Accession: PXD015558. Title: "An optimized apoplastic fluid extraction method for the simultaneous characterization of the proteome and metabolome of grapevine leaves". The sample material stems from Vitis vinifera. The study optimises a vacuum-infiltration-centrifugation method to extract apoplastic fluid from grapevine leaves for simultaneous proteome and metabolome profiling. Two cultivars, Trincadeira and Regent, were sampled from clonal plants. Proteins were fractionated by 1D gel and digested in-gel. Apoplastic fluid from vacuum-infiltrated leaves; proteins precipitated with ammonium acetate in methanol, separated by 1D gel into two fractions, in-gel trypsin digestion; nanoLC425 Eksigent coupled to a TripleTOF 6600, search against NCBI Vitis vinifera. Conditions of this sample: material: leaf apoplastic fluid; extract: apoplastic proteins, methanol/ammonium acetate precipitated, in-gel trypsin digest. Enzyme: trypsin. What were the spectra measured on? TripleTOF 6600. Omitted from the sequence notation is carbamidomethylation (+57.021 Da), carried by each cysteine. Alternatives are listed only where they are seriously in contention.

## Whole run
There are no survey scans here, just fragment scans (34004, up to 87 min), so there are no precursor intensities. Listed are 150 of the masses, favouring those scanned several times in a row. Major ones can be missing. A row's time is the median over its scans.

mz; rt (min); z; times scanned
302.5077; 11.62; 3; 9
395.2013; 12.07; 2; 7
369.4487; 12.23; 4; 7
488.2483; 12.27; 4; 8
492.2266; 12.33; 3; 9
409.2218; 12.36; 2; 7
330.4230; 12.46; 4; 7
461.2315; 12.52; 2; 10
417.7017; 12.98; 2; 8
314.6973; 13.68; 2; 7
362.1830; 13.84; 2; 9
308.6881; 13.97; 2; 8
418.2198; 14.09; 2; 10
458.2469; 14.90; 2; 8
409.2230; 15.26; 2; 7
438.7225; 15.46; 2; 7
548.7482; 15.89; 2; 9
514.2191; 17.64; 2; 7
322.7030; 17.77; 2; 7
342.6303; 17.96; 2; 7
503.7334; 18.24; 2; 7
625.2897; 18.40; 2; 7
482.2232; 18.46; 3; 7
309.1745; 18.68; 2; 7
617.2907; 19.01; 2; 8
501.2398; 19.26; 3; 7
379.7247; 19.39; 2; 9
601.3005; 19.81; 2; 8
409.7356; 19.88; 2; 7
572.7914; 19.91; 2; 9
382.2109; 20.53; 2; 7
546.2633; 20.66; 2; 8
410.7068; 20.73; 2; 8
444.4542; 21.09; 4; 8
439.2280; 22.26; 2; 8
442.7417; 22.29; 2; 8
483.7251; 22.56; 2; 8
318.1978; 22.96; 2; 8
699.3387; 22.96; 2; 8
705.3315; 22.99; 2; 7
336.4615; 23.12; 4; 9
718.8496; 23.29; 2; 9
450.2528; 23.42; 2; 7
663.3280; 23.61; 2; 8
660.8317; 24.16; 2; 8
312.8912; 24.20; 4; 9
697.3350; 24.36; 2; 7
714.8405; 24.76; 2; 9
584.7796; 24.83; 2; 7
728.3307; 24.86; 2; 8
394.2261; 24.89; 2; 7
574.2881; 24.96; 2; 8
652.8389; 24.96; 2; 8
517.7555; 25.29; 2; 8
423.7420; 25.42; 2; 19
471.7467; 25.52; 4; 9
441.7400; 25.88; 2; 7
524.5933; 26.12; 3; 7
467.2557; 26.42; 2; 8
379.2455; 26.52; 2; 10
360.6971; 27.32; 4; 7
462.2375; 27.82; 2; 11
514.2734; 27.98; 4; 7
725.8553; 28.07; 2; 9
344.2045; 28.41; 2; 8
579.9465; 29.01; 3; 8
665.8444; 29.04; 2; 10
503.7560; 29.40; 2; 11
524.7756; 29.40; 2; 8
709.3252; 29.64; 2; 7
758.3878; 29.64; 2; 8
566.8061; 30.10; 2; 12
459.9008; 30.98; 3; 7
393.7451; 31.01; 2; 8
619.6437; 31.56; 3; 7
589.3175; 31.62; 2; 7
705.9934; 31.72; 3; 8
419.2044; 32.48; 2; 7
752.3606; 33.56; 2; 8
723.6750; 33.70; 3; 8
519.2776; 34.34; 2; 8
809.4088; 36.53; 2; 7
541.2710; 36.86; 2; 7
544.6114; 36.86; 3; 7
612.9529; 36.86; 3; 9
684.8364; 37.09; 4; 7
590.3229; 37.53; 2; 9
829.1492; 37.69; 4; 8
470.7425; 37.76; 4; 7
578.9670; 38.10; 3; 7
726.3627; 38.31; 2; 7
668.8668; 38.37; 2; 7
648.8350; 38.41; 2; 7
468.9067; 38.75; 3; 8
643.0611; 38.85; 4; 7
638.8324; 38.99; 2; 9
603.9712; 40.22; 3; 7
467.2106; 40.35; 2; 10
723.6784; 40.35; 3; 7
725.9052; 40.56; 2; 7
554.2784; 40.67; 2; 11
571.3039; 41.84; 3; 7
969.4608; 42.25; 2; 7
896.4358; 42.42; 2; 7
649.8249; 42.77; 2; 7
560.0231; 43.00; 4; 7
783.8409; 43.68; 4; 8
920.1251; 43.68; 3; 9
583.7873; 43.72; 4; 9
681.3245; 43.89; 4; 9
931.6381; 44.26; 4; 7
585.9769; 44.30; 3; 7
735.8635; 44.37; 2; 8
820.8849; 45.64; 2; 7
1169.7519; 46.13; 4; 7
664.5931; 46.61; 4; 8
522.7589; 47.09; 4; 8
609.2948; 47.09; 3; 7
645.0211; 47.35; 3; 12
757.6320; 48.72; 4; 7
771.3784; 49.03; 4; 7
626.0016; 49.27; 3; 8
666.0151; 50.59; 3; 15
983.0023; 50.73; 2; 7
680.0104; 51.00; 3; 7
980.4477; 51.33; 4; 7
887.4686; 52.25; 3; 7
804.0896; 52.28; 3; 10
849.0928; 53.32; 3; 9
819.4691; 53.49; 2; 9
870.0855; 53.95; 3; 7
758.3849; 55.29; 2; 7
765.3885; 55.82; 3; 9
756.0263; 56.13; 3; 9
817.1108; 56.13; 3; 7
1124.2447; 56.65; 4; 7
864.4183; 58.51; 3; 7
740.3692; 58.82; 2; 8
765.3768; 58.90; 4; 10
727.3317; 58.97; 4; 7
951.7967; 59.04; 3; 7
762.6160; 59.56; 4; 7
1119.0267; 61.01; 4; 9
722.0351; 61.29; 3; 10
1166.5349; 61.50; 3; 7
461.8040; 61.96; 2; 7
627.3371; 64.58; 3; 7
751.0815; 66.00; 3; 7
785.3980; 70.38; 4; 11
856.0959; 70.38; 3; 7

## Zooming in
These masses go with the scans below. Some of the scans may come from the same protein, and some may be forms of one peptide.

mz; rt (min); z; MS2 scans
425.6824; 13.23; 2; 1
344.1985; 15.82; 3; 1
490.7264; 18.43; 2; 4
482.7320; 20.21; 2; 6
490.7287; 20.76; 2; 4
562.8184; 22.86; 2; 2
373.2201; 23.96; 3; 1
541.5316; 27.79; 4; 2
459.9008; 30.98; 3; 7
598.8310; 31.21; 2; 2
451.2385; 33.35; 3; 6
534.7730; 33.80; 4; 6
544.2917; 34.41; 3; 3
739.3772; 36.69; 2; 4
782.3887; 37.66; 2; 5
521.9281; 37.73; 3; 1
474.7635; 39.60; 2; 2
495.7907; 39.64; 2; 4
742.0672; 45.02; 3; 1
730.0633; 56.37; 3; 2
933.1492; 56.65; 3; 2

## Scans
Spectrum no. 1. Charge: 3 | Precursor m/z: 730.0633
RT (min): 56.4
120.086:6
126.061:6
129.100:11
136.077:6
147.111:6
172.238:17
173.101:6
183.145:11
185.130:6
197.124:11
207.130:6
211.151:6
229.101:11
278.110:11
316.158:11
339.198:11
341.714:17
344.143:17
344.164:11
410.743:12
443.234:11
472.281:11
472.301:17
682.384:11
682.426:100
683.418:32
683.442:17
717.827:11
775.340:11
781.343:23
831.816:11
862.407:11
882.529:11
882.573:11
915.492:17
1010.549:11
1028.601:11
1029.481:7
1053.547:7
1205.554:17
Peptide: IAPGLASSFDSPYTVPIISPR, highly likely
Marked peaks: 682.426 is y6, 683.418 is y6 13C, 341.714 is y6(2+), 339.198 is b4, 472.281 is y4, 882.529 is y8, 1028.601 is y9-17, 136.077 is immonium Y, 185.130 is b2

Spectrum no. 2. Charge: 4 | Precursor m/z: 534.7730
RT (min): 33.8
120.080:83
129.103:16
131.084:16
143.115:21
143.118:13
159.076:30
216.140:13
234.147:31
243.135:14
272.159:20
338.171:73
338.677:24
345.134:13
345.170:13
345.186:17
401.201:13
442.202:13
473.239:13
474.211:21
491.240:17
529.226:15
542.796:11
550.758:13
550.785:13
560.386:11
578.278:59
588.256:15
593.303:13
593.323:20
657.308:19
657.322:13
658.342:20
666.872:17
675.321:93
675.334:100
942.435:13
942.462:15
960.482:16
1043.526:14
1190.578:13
Peptide: TGLETEKHFGLFTPSQESK, almost certain
Marked peaks: 675.334 is y6, 120.080 is immonium F, 338.171 is y6(2+), 578.278 is y5, 234.147 is y2, 159.076 is b2, 338.677 is y6(2+) 13C, 474.211 is y4-17, 272.159 is b3, 491.240 is y4, 129.103 is y1-18, 131.084 is a2, 529.226 is int(PSQES), 243.135 is int(LE), 1043.526 is b9, 216.140 is y2-18, 345.170 is y3-18, 401.201 is b4, 473.239 is y4-18, 550.785 is b10(2+), 657.322 is y6-18

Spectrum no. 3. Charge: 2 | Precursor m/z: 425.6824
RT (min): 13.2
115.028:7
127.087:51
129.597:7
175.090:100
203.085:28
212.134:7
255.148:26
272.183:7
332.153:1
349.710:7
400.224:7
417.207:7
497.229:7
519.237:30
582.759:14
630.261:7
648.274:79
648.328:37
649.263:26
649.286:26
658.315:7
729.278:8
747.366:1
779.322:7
Peptide: AMESCPR, almost certain
Marked peaks: 175.090 is a2, 648.274 is y5, 519.237 is y4, 203.085 is b2, 255.148 is y2-17, 649.286 is y5 13C, 630.261 is y5-18, 779.322 is y6

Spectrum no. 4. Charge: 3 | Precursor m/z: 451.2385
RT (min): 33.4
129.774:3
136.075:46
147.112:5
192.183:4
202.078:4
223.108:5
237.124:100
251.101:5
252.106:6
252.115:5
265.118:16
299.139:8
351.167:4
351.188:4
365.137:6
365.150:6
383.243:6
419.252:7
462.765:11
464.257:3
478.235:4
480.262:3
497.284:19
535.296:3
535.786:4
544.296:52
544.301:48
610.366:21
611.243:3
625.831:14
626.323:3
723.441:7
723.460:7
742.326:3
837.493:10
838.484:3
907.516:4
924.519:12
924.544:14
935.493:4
Peptide: TYYSNLINHVK, almost certain
Marked peaks: 237.124 is a2, 544.301 is y9(2+), 136.075 is immonium Y, 610.366 is y5, 497.284 is y4, 265.118 is b2, 625.831 is y10(2+), 924.519 is y8, 462.765 is y8(2+), 837.493 is y7, 419.252 is y7(2+), 723.460 is y6, 252.106 is int(NH), 365.150 is int(YSN), 383.243 is y3, 147.112 is y1, 223.108 is int(YS-28), 251.101 is int(YS), 535.786 is y9-17(2+), 478.235 is int(YSNL), 202.078 is int(SN), 907.516 is y8-17, 626.323 is y10(2+) 13C, 480.262 is y4-17, 464.257 is int(INHV), 611.243 is b5-18, 742.326 is b6, 838.484 is y7 13C, 535.296 is y9-18(2+)

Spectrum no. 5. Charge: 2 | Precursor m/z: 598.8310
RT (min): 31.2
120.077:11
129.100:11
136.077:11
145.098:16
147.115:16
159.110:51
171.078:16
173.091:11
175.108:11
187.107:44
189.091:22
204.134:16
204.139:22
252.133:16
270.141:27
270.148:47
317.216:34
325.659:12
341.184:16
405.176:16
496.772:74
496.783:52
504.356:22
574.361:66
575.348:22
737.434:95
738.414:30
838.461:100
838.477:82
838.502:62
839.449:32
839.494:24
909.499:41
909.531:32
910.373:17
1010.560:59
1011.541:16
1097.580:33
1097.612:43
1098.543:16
Peptide: VSTATYSAVLGK, almost certain
Marked peaks: 838.461 is y8, 737.434 is y7, 496.772 is y10-18(2+), 574.361 is y6, 1010.560 is y10, 159.110 is a2, 270.148 is b3-18, 187.107 is b2, 909.499 is y9, 317.216 is y3, 1097.580 is y11, 145.098 is int(TA-28), 147.115 is y1, 204.134 is y2, 341.184 is b4-18, 129.100 is y1-18, 136.077 is immonium Y, 173.091 is int(TA)

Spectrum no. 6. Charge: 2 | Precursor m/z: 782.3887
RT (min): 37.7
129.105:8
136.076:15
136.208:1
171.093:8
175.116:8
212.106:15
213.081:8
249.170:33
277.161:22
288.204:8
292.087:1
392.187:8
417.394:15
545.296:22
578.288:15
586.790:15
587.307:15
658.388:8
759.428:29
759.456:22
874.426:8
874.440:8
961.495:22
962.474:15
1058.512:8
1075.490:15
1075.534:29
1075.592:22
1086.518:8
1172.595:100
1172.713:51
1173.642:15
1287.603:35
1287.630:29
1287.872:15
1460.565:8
Peptide: IYDPNSDTLQELR, almost certain
Marked peaks: 1172.595 is y10, 759.428 is y6, 1075.534 is y9, 1287.630 is y11, 277.161 is b2, 545.296 is y4, 961.495 is y8, 136.076 is immonium Y, 212.106 is int(PN), 578.288 is y10-17(2+), 586.790 is y10(2+), 175.116 is y1, 288.204 is y2, 392.187 is b3, 658.388 is y5, 874.440 is y7, 1058.512 is y9-17

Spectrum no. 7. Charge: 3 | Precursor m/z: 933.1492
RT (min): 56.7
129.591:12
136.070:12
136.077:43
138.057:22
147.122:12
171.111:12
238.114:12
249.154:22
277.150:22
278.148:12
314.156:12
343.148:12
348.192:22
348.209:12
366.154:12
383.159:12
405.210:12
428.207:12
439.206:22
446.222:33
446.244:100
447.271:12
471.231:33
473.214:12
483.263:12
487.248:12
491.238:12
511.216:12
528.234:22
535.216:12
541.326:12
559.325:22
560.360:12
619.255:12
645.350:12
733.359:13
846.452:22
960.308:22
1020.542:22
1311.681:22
Peptide: YIAVGNEVLPTGSNAQYAQYVLPAMK, highly likely
Marked peaks: 446.244 is y4, 136.077 is immonium Y, 249.154 is a2, 277.150 is b2, 348.192 is b3, 528.234 is int(PTGSNA), 559.325 is y5, 846.452 is b8, 1020.542 is y9, 1311.681 is y11, 171.111 is int(AV), 278.148 is y2, 447.271 is b4

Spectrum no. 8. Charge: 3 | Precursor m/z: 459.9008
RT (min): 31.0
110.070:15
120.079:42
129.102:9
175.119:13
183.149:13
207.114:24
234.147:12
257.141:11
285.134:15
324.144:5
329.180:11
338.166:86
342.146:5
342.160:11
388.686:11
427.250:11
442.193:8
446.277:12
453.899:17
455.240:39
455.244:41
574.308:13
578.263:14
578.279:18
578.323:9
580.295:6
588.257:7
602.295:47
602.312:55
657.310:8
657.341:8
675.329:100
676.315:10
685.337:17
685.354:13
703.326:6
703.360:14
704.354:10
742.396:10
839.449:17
Against scan 2, the neutral mass is about 758.38 Da lighter. Shared peaks include that scan's y2, y5, y6 and y6(2+).
Peptide: HFGLFTPSQESK, almost certain
Marked peaks: 675.329 is y6, 338.166 is y6(2+), 602.312 is b5, 120.079 is immonium F, 455.240 is b4, 578.279 is y5, 453.899 is precursor-18(3+), 685.337 is b6-18, 110.070 is immonium H, 285.134 is b2, 703.360 is b6, 574.308 is a5, 234.147 is y2, 342.160 is b3, 257.141 is a2, 427.250 is a4, 388.686 is y7(2+), 704.354 is b6 13C, 129.102 is y1-18, 442.193 is int(PSQE), 657.310 is y6-18, 324.144 is b3-18

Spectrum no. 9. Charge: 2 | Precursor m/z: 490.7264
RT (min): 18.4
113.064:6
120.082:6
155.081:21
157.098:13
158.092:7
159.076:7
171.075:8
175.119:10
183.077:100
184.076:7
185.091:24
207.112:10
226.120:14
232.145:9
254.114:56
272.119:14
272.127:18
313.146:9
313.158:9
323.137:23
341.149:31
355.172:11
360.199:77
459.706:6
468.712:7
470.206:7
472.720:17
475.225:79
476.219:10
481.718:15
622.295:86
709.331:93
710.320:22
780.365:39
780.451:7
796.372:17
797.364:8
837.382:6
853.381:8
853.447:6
Peptide: [+42.0106]-ASASVTCSR, highly likely
Marked peaks: 183.077 is b2-18, 709.331 is y6, 622.295 is y5, 254.114 is b3-18, 780.365 is y7, 341.149 is b4-18, 272.127 is b3, 481.718 is precursor-18(2+), 355.172 is y6(2+), 175.119 is y1, 159.076 is int(SA), 158.092 is y1-17

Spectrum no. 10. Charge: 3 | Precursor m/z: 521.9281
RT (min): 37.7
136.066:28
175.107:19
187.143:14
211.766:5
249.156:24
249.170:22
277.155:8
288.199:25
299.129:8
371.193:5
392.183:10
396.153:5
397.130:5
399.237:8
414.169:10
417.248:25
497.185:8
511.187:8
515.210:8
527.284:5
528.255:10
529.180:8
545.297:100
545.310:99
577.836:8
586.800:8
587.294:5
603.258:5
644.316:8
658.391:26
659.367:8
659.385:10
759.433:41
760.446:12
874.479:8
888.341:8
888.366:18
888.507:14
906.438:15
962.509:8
The same neutral mass as scan 6, at another charge and at about the same time. Recurring here: that scan's b2, b3, y2, y4, y5, y6 and y10(2+).
Peptide: IYDPNSDTLQELR, almost certain
Marked peaks: 545.310 is y4, 759.433 is y6, 658.391 is y5, 288.199 is y2, 417.248 is y3, 249.156 is a2, 888.366 is b8-18, 760.446 is y6 13C, 392.183 is b3, 414.169 is int(DPNS), 659.385 is y5 13C, 277.155 is b2, 399.237 is y3-18, 515.210 is int(PNSDT), 586.800 is y10(2+), 644.316 is y11(2+), 874.479 is y7, 371.193 is int(LQE), 527.284 is y4-18, 587.294 is y10(2+) 13C

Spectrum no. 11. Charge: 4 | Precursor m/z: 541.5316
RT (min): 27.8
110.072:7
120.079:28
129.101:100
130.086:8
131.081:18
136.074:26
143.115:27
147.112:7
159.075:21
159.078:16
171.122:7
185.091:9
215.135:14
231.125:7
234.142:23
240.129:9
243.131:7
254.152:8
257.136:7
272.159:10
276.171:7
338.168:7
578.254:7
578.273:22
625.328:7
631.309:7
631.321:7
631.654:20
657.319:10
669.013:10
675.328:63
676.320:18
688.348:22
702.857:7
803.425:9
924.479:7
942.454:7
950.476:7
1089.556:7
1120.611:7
Peptide: TGLETEKHFGLFTPNQESK, more likely than not
Marked peaks: 129.101 is y1-18, 120.079 is immonium F, 234.142 is y2, 131.081 is a2, 159.078 is b2, 669.013 is y17(3+), 272.159 is b3, 803.425 is y7, 130.086 is y1-17, 254.152 is b3-18, 110.072 is immonium H, 147.112 is y1, 625.328 is y11-18(2+), 631.309 is b6, 631.321 is y16(3+), 702.857 is y12(2+), 950.476 is y8, 1120.611 is y10

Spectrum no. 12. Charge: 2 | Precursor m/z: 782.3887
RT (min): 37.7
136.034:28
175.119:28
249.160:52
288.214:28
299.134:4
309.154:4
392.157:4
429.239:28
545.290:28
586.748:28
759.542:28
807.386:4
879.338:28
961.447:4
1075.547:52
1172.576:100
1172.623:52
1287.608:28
The same precursor as scan 6 and at about the same time. The peaks in common include that scan's y1, y4, y9, y10 and y11.
Peptide: IYDPNSDTLQELR, almost certain
Marked peaks: 1172.576 is y10, 249.160 is a2, 1075.547 is y9, 175.119 is y1, 288.214 is y2, 429.239 is y7-17(2+), 545.290 is y4, 1287.608 is y11, 299.134 is int(PNS)

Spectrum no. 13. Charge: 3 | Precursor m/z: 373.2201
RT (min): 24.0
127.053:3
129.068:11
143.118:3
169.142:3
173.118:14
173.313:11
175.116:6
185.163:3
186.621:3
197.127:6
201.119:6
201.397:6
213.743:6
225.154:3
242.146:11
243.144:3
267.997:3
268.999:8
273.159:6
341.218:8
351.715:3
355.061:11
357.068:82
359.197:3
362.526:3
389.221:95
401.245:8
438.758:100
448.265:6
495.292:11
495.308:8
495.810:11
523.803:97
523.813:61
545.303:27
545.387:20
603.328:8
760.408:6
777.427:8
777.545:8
Peptide: AGIVPVSYRR, almost certain
Marked peaks: 438.758 is y7(2+), 389.221 is y6(2+), 523.813 is y9(2+), 129.068 is b2, 242.146 is b3, 495.292 is y8(2+), 341.218 is b4, 603.328 is int(PVSYR), 777.427 is y6, 175.116 is y1, 197.127 is int(VP), 760.408 is y6-17, 243.144 is b3 13C

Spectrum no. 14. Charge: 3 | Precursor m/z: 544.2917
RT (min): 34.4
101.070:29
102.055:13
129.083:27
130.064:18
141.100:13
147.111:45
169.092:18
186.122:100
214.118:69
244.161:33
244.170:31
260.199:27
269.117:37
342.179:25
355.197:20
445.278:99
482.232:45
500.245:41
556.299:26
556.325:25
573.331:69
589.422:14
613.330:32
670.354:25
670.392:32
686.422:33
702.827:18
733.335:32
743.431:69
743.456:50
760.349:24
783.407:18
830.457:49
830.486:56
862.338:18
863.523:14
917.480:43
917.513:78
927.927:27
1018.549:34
Peptide: NVQSAITSSGLQGQIK, highly likely
Marked peaks: 186.122 is a2, 445.278 is y4, 917.513 is y9, 214.118 is b2, 573.331 is y5, 743.431 is y7, 830.486 is y8, 482.232 is b5-18, 147.111 is y1, 500.245 is b5, 1018.549 is y10, 686.422 is y6, 613.330 is b6, 101.070 is immonium Q, 260.199 is y2, 556.299 is y5-17, 342.179 is b3, 783.407 is b8-18

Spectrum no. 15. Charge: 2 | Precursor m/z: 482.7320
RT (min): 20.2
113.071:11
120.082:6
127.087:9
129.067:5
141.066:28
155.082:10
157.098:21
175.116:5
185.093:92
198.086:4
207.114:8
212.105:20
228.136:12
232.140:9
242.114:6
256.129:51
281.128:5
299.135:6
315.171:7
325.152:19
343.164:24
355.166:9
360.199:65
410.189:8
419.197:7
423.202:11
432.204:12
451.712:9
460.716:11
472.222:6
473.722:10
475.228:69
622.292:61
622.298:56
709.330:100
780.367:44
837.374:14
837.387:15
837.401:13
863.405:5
Compared with scan 9, this peptide measures about 15.99 Da lighter. The peaks in common include scan 9's y1, y5, y6, y6(2+) and y7.
Peptide: [+26.0157]-ASASVTCSR, highly likely
Marked peaks: 709.330 is y6, 185.093 is b2, 622.298 is y5, 256.129 is b3, 780.367 is y7, 343.164 is b4, 157.098 is a2, 325.152 is b4-18, 228.136 is a3, 473.722 is precursor-18(2+), 355.166 is y6(2+), 315.171 is a4, 175.116 is y1

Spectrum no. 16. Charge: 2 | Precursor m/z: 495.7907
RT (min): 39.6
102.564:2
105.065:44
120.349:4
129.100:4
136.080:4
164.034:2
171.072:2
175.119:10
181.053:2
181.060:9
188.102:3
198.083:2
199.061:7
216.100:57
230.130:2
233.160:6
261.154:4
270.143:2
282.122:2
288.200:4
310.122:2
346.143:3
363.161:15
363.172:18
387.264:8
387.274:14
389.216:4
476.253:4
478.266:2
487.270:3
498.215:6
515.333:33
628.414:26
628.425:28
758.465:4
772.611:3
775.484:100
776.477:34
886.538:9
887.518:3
Peptide: SQFLQVLR, almost certain
Marked peaks: 775.484 is y6, 216.100 is b2, 776.477 is y6 13C, 515.333 is y4, 628.414 is y5, 363.161 is b3, 387.274 is y3, 175.119 is y1, 886.538 is y7-17, 288.200 is y2, 389.216 is int(QFL), 476.253 is b4, 758.465 is y6-17, 188.102 is a2, 346.143 is b3-17, 487.270 is precursor-17(2+), 198.083 is b2-18

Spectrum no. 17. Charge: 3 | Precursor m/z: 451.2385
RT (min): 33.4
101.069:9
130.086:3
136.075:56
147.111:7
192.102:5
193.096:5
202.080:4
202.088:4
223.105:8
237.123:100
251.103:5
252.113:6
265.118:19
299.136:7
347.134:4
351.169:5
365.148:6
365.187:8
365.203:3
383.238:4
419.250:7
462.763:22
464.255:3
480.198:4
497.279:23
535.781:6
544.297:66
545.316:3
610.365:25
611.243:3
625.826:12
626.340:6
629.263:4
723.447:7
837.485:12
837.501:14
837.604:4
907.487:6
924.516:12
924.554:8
Same precursor as scan 4 and at about the same time. Shared peaks include scan 4's y5, y6, y7, y7(2+), y8, y8(2+), y9(2+) and y10(2+).
Peptide: TYYSNLINHVK, almost certain
Marked peaks: 237.123 is a2, 544.297 is y9(2+), 136.075 is immonium Y, 610.365 is y5, 497.279 is y4, 462.763 is y8(2+), 265.118 is b2, 837.501 is y7, 924.516 is y8, 625.826 is y10(2+), 365.187 is int(INH), 223.105 is int(YS-28), 147.111 is y1, 723.447 is y6, 419.250 is y7(2+), 907.487 is y8-17, 535.781 is y9-17(2+), 365.148 is int(YSN), 251.103 is int(YS), 629.263 is b5, 383.238 is y3, 347.134 is int(YSN-18), 202.080 is int(SN), 464.255 is int(INHV), 130.086 is y1-17, 611.243 is b5-18

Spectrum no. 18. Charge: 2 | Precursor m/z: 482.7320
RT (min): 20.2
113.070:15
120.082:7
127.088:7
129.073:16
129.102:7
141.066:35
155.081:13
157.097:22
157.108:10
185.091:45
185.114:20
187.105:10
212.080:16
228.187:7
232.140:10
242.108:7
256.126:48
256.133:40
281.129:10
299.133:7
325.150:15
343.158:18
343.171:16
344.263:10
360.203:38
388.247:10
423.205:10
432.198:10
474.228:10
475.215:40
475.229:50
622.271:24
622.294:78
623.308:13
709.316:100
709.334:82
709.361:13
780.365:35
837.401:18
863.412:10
Peptide: [+26.0157]-ASASVTCSR, about even
Marked peaks: 709.334 is y6, 622.294 is y5, 256.126 is b3, 185.091 is b2, 780.365 is y7, 157.097 is a2, 343.158 is b4, 325.150 is b4-18, 623.308 is y5 13C, 157.108 is y1-18

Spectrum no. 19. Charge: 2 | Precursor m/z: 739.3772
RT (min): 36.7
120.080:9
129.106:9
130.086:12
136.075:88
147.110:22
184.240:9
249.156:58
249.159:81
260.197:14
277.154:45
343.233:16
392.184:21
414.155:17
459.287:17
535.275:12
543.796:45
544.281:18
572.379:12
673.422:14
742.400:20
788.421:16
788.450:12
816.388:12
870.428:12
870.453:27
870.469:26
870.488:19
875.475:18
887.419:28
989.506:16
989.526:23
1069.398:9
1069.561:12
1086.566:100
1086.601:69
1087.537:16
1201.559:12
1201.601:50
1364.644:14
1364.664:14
Peptide: IYDPNSDTLQALK, almost certain
Marked peaks: 1086.566 is y10, 136.075 is immonium Y, 249.159 is a2, 1201.601 is y11, 277.154 is b2, 543.796 is y10(2+), 989.526 is y9, 147.110 is y1, 392.184 is b3, 875.475 is y8, 414.155 is int(DPNS), 459.287 is y4, 673.422 is y6, 1364.664 is y12, 260.197 is y2, 130.086 is y1-17, 535.275 is y10-17(2+), 572.379 is y5, 788.450 is y7, 1069.561 is y10-17, 1201.559 is b11-17

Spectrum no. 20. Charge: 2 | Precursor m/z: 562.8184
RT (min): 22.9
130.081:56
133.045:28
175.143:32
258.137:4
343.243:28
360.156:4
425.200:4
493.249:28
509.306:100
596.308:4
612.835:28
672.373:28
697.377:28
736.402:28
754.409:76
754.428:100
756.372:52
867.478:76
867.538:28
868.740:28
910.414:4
Peptide: GTVIGTSPPAPK, highly likely
Marked peaks: 509.306 is y5, 754.409 is y8, 867.478 is y9, 130.081 is y1-17, 697.377 is y7, 736.402 is y8-18, 258.137 is b3, 596.308 is y6

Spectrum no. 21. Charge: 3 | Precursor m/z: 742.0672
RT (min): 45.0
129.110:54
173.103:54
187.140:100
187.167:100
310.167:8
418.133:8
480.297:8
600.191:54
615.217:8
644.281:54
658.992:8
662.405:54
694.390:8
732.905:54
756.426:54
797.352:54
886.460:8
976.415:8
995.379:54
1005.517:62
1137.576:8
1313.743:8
Peptide: no reliable match

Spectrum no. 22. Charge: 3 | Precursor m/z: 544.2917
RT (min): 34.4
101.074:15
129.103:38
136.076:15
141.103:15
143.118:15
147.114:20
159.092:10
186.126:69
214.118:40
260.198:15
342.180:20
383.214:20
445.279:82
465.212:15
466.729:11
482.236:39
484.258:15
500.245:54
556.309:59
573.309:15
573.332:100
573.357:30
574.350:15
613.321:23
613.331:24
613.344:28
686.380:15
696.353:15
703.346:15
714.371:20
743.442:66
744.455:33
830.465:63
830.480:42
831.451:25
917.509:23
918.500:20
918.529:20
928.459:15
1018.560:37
Same precursor as scan 14 and at about the same time. Recurring here: scan 14's y1, y2, y4, y5, y7, y8, y9 and y10.
Peptide: NVQSAITSSGLQGQIK, highly likely
Marked peaks: 573.332 is y5, 445.279 is y4, 186.126 is a2, 743.442 is y7, 556.309 is y5-17, 500.245 is b5, 830.480 is y8, 214.118 is b2, 482.236 is b5-18, 129.103 is y1-18, 1018.560 is y10, 744.455 is y7 13C, 613.331 is b6, 917.509 is y9, 147.114 is y1, 342.180 is b3, 714.371 is b7, 918.500 is y9 13C, 101.074 is immonium Q, 260.198 is y2, 686.380 is a7, 696.353 is b7-18, 928.459 is b10-17

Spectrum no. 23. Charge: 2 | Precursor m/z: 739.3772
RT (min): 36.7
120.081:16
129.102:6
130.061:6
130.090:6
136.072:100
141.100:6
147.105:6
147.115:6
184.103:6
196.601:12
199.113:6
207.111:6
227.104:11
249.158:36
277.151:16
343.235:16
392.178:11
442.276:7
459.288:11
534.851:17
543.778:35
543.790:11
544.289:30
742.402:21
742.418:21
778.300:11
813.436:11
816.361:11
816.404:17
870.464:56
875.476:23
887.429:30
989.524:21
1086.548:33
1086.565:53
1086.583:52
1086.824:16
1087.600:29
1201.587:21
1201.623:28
Same precursor as scan 19 and at about the same time. Recurring here: that scan's b3, y1, y4, y8, y9, y10, y10(2+) and y11.
Peptide: IYDPNSDTLQALK, almost certain
Marked peaks: 136.072 is immonium Y, 1086.583 is y10, 249.158 is a2, 1087.600 is y10 13C, 1201.623 is y11, 875.476 is y8, 989.524 is y9, 277.151 is b2, 392.178 is b3, 459.288 is y4, 543.790 is y10(2+), 442.276 is y4-17, 129.102 is y1-18, 130.090 is y1-17, 147.115 is y1

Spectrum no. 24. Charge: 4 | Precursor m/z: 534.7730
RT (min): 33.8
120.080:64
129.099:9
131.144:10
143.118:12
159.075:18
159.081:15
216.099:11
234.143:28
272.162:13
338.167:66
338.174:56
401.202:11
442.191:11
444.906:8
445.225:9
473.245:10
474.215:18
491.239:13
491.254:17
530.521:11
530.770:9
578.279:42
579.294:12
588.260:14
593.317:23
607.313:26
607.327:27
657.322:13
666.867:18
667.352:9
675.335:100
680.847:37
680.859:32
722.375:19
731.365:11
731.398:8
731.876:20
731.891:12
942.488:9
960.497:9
Same precursor as scan 2 and at about the same time. Recurring here: scan 2's b2, b3, b4, y2, y4, y5, y6 and y6(2+).
Peptide: TGLETEKHFGLFTPSQESK, almost certain
Marked peaks: 675.335 is y6, 338.167 is y6(2+), 120.080 is immonium F, 578.279 is y5, 680.847 is b12(2+), 234.143 is y2, 607.313 is b11(2+), 722.375 is b13-18(2+), 159.075 is b2, 474.215 is y4-17, 657.322 is y6-18, 491.239 is y4, 272.162 is b3, 579.294 is y15(3+), 442.191 is int(PSQE), 731.365 is b13(2+), 216.099 is int(SQ), 530.521 is precursor-17(4+), 401.202 is b4, 473.245 is y4-18, 129.099 is y1-18, 530.770 is precursor-17(4+) 13C

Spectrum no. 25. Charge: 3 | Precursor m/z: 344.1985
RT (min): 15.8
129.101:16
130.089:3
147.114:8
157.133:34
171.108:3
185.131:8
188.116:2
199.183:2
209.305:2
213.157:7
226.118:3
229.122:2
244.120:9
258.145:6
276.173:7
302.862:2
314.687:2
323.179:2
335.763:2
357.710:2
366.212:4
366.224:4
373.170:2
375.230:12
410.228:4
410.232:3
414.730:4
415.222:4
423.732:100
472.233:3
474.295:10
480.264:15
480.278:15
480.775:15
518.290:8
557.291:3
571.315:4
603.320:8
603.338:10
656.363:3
Peptide: AIDKEVVEK, almost certain
Marked peaks: 423.732 is y7(2+), 157.133 is a2, 129.101 is y1-18, 480.775 is y8(2+) 13C, 480.278 is y8(2+), 375.230 is y3, 603.338 is y5, 474.295 is y4, 185.131 is b2, 147.114 is y1, 258.145 is y2-18, 366.224 is y6(2+), 414.730 is y7-18(2+), 415.222 is y7-17(2+), 130.089 is y1-17, 410.232 is b4-18, 557.291 is b5, 656.363 is b6, 188.116 is y3(2+), 229.122 is int(ID), 357.710 is y6-17(2+), 373.170 is int(DKE)

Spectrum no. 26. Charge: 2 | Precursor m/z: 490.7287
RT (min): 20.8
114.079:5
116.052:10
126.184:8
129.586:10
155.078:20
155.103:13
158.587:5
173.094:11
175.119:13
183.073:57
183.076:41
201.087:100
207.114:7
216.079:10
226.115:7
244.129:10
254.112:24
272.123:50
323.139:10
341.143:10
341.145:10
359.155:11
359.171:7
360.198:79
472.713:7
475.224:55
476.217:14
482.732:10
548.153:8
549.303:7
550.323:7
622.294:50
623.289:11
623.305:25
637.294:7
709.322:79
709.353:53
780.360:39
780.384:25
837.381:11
Same precursor as scan 9, but 2 min later. Recurring here: that scan's b3, y1, y5, y6 and y7.
Peptide: [+42.0106]-ASASVTCSR, highly likely
Marked peaks: 201.087 is b2, 709.322 is y6, 272.123 is b3, 622.294 is y5, 183.076 is b2-18, 780.360 is y7, 623.305 is y5 13C, 254.112 is b3-18, 175.119 is y1, 173.094 is a2, 359.155 is b4, 623.289 is y5 13C, 244.129 is a3, 341.145 is b4-18

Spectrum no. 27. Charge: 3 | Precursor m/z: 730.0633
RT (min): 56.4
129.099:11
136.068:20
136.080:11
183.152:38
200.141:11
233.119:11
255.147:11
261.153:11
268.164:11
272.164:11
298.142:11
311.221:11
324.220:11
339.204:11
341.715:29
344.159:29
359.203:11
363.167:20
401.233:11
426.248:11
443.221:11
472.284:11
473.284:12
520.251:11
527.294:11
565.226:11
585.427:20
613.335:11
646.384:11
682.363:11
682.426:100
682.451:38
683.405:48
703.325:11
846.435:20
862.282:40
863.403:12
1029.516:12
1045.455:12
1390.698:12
Same precursor as scan 1 and at about the same time. The peaks in common include that scan's b4, y4, y6 and y6(2+).
Peptide: IAPGLASSFDSPYTVPIISPR, highly likely
Marked peaks: 682.426 is y6, 341.715 is y6(2+), 1029.516 is y20-17(2+), 255.147 is y2-17, 268.164 is int(PGL), 272.164 is y2, 339.204 is b4, 359.203 is y3, 472.284 is y4

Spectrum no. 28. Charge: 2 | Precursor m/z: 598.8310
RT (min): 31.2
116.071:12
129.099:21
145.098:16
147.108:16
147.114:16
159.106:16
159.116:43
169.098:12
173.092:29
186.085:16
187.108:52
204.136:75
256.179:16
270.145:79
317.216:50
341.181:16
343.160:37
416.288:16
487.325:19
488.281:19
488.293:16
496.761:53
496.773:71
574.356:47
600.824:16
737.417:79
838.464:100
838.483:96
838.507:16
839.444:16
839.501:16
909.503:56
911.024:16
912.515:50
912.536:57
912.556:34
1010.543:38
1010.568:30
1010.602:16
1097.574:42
Same precursor as scan 5 and at about the same time. Recurring here: that scan's y2, y3, y6, y7, y8, y9, y10 and y11.
Peptide: VSTATYSAVLGK, almost certain
Marked peaks: 838.464 is y8, 737.417 is y7, 270.145 is b3-18, 204.136 is y2, 496.773 is y10-18(2+), 909.503 is y9, 187.108 is b2, 317.216 is y3, 574.356 is y6, 159.116 is a2, 1097.574 is y11, 1010.543 is y10, 173.092 is int(TA), 129.099 is y1-18, 487.325 is y5, 145.098 is int(TA-28), 147.114 is y1, 341.181 is b4-18, 416.288 is y4, 169.098 is b2-18

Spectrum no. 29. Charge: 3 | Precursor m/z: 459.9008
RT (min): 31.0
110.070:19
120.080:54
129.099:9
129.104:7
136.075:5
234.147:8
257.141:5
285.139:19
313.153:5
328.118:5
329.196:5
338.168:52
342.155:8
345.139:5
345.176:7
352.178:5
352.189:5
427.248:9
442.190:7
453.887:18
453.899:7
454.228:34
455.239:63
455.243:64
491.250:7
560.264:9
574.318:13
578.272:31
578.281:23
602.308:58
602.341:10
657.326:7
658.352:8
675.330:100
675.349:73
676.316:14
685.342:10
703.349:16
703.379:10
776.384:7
The same precursor as scan 8 and at about the same time. Recurring here: scan 8's b3, b4, b5, b6, y2, y5, y6 and y6(2+).
Peptide: HFGLFTPSQESK, almost certain
Marked peaks: 675.330 is y6, 455.239 is b4, 602.308 is b5, 120.080 is immonium F, 338.168 is y6(2+), 454.228 is precursor-17(3+), 578.281 is y5, 110.070 is immonium H, 285.139 is b2, 703.349 is b6, 574.318 is a5, 685.342 is b6-18, 427.248 is a4, 560.264 is y5-18, 234.147 is y2, 342.155 is b3, 129.104 is y1-18, 345.176 is y3-18, 442.190 is int(PSQE), 453.899 is precursor-18(3+), 491.250 is y4, 657.326 is y6-18, 776.384 is y7, 257.141 is a2, 313.153 is int(PSQ), 345.139 is int(SQE), 352.178 is b6(2+)

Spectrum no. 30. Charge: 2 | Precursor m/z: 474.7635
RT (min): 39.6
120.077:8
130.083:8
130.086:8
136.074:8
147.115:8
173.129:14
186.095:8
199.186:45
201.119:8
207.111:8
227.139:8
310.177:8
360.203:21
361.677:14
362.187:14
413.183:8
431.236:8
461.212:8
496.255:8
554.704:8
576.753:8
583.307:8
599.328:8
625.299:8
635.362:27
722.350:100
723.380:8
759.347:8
Peptide: LLPEWYK, almost certain
Marked peaks: 722.350 is y5, 361.677 is y5(2+), 130.086 is y1-17, 136.074 is immonium Y, 147.115 is y1, 310.177 is y2, 413.183 is int(PEW), 496.255 is y3, 625.299 is y4

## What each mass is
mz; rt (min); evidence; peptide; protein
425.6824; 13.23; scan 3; AMESCPR; Peptidase S9 prolyl oligopeptidase catalytic domain-containing protein (A0A438K8P2)
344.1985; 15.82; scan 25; AIDKEVVEK; Peptidase S9 prolyl oligopeptidase catalytic domain-containing protein (A0A438K8P2)
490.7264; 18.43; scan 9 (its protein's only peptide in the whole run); [+42.0106]-ASASVTCSR; Histone H2A (A0ABY9C4Q0) (rests on one peptide)
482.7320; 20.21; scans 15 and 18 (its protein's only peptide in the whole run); [+26.0157]-ASASVTCSR; Histone H2A (A0ABY9C4Q0) (rests on one peptide)
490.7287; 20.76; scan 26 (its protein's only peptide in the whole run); [+42.0106]-ASASVTCSR; Histone H2A (A0ABY9C4Q0) (rests on one peptide)
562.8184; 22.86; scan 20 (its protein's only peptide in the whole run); GTVIGTSPPAPK; Subtilisin-like protease SBT1.4 (F6HXV5) (rests on one peptide)
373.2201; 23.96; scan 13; AGIVPVSYRR; Expansin-like EG45 domain-containing protein (A0ABY9DMX5)
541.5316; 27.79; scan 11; TGLETEKHFGLFTPNQESK (uncertain); a variant or close relative of glucan endo-1,3-beta-D-glucosidase (A0A438F2P7), if the peptide is right
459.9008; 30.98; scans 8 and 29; HFGLFTPSQESK; glucan endo-1,3-beta-D-glucosidase (A0A438F2P7)
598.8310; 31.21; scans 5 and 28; VSTATYSAVLGK; glucan endo-1,3-beta-D-glucosidase (A0A438F2P7)
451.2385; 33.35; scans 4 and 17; TYYSNLINHVK; glucan endo-1,3-beta-D-glucosidase (A0A438F2P7)
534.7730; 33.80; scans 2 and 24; TGLETEKHFGLFTPSQESK; glucan endo-1,3-beta-D-glucosidase (A0A438F2P7)
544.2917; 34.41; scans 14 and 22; NVQSAITSSGLQGQIK; glucan endo-1,3-beta-D-glucosidase (A0A438F2P7)
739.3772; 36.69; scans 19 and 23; IYDPNSDTLQALK; a variant or close relative of glucan endo-1,3-beta-D-glucosidase (A0A438F2P7)
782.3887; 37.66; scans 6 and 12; IYDPNSDTLQELR; glucan endo-1,3-beta-D-glucosidase (A0A438F2P7)
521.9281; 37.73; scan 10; IYDPNSDTLQELR; glucan endo-1,3-beta-D-glucosidase (A0A438F2P7)
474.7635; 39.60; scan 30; LLPEWYK; monodehydroascorbate reductase (NADH) (A0A438JS91)
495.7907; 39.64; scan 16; SQFLQVLR; Peptidase S9 prolyl oligopeptidase catalytic domain-containing protein (A0A438K8P2)
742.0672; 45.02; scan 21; no label; -
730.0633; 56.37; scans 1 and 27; IAPGLASSFDSPYTVPIISPR; Peptidase S9 prolyl oligopeptidase catalytic domain-containing protein (A0A438K8P2)
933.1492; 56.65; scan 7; YIAVGNEVLPTGSNAQYAQYVLPAMK; glucan endo-1,3-beta-D-glucosidase (A0A438F2P7)

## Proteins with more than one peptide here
- Scans 1, 3, 16, 25 and 27: 4 peptides of Peptidase S9 prolyl oligopeptidase catalytic domain-containing protein (CK203_003871, A0A438K8P2). These scans cover residues 62-69, 102-108, 305-313 and 318-338 of its 406 residues.
- Scans 2, 4, 5, 6, 7, 8, 10, 12, 14, 17, 19, 22, 23, 24, 28 and 29: 8 peptides of glucan endo-1,3-beta-D-glucosidase (VIT_06s0061g00120_7, A0A438F2P7) or of its close relatives. Scan 11 may belong here too.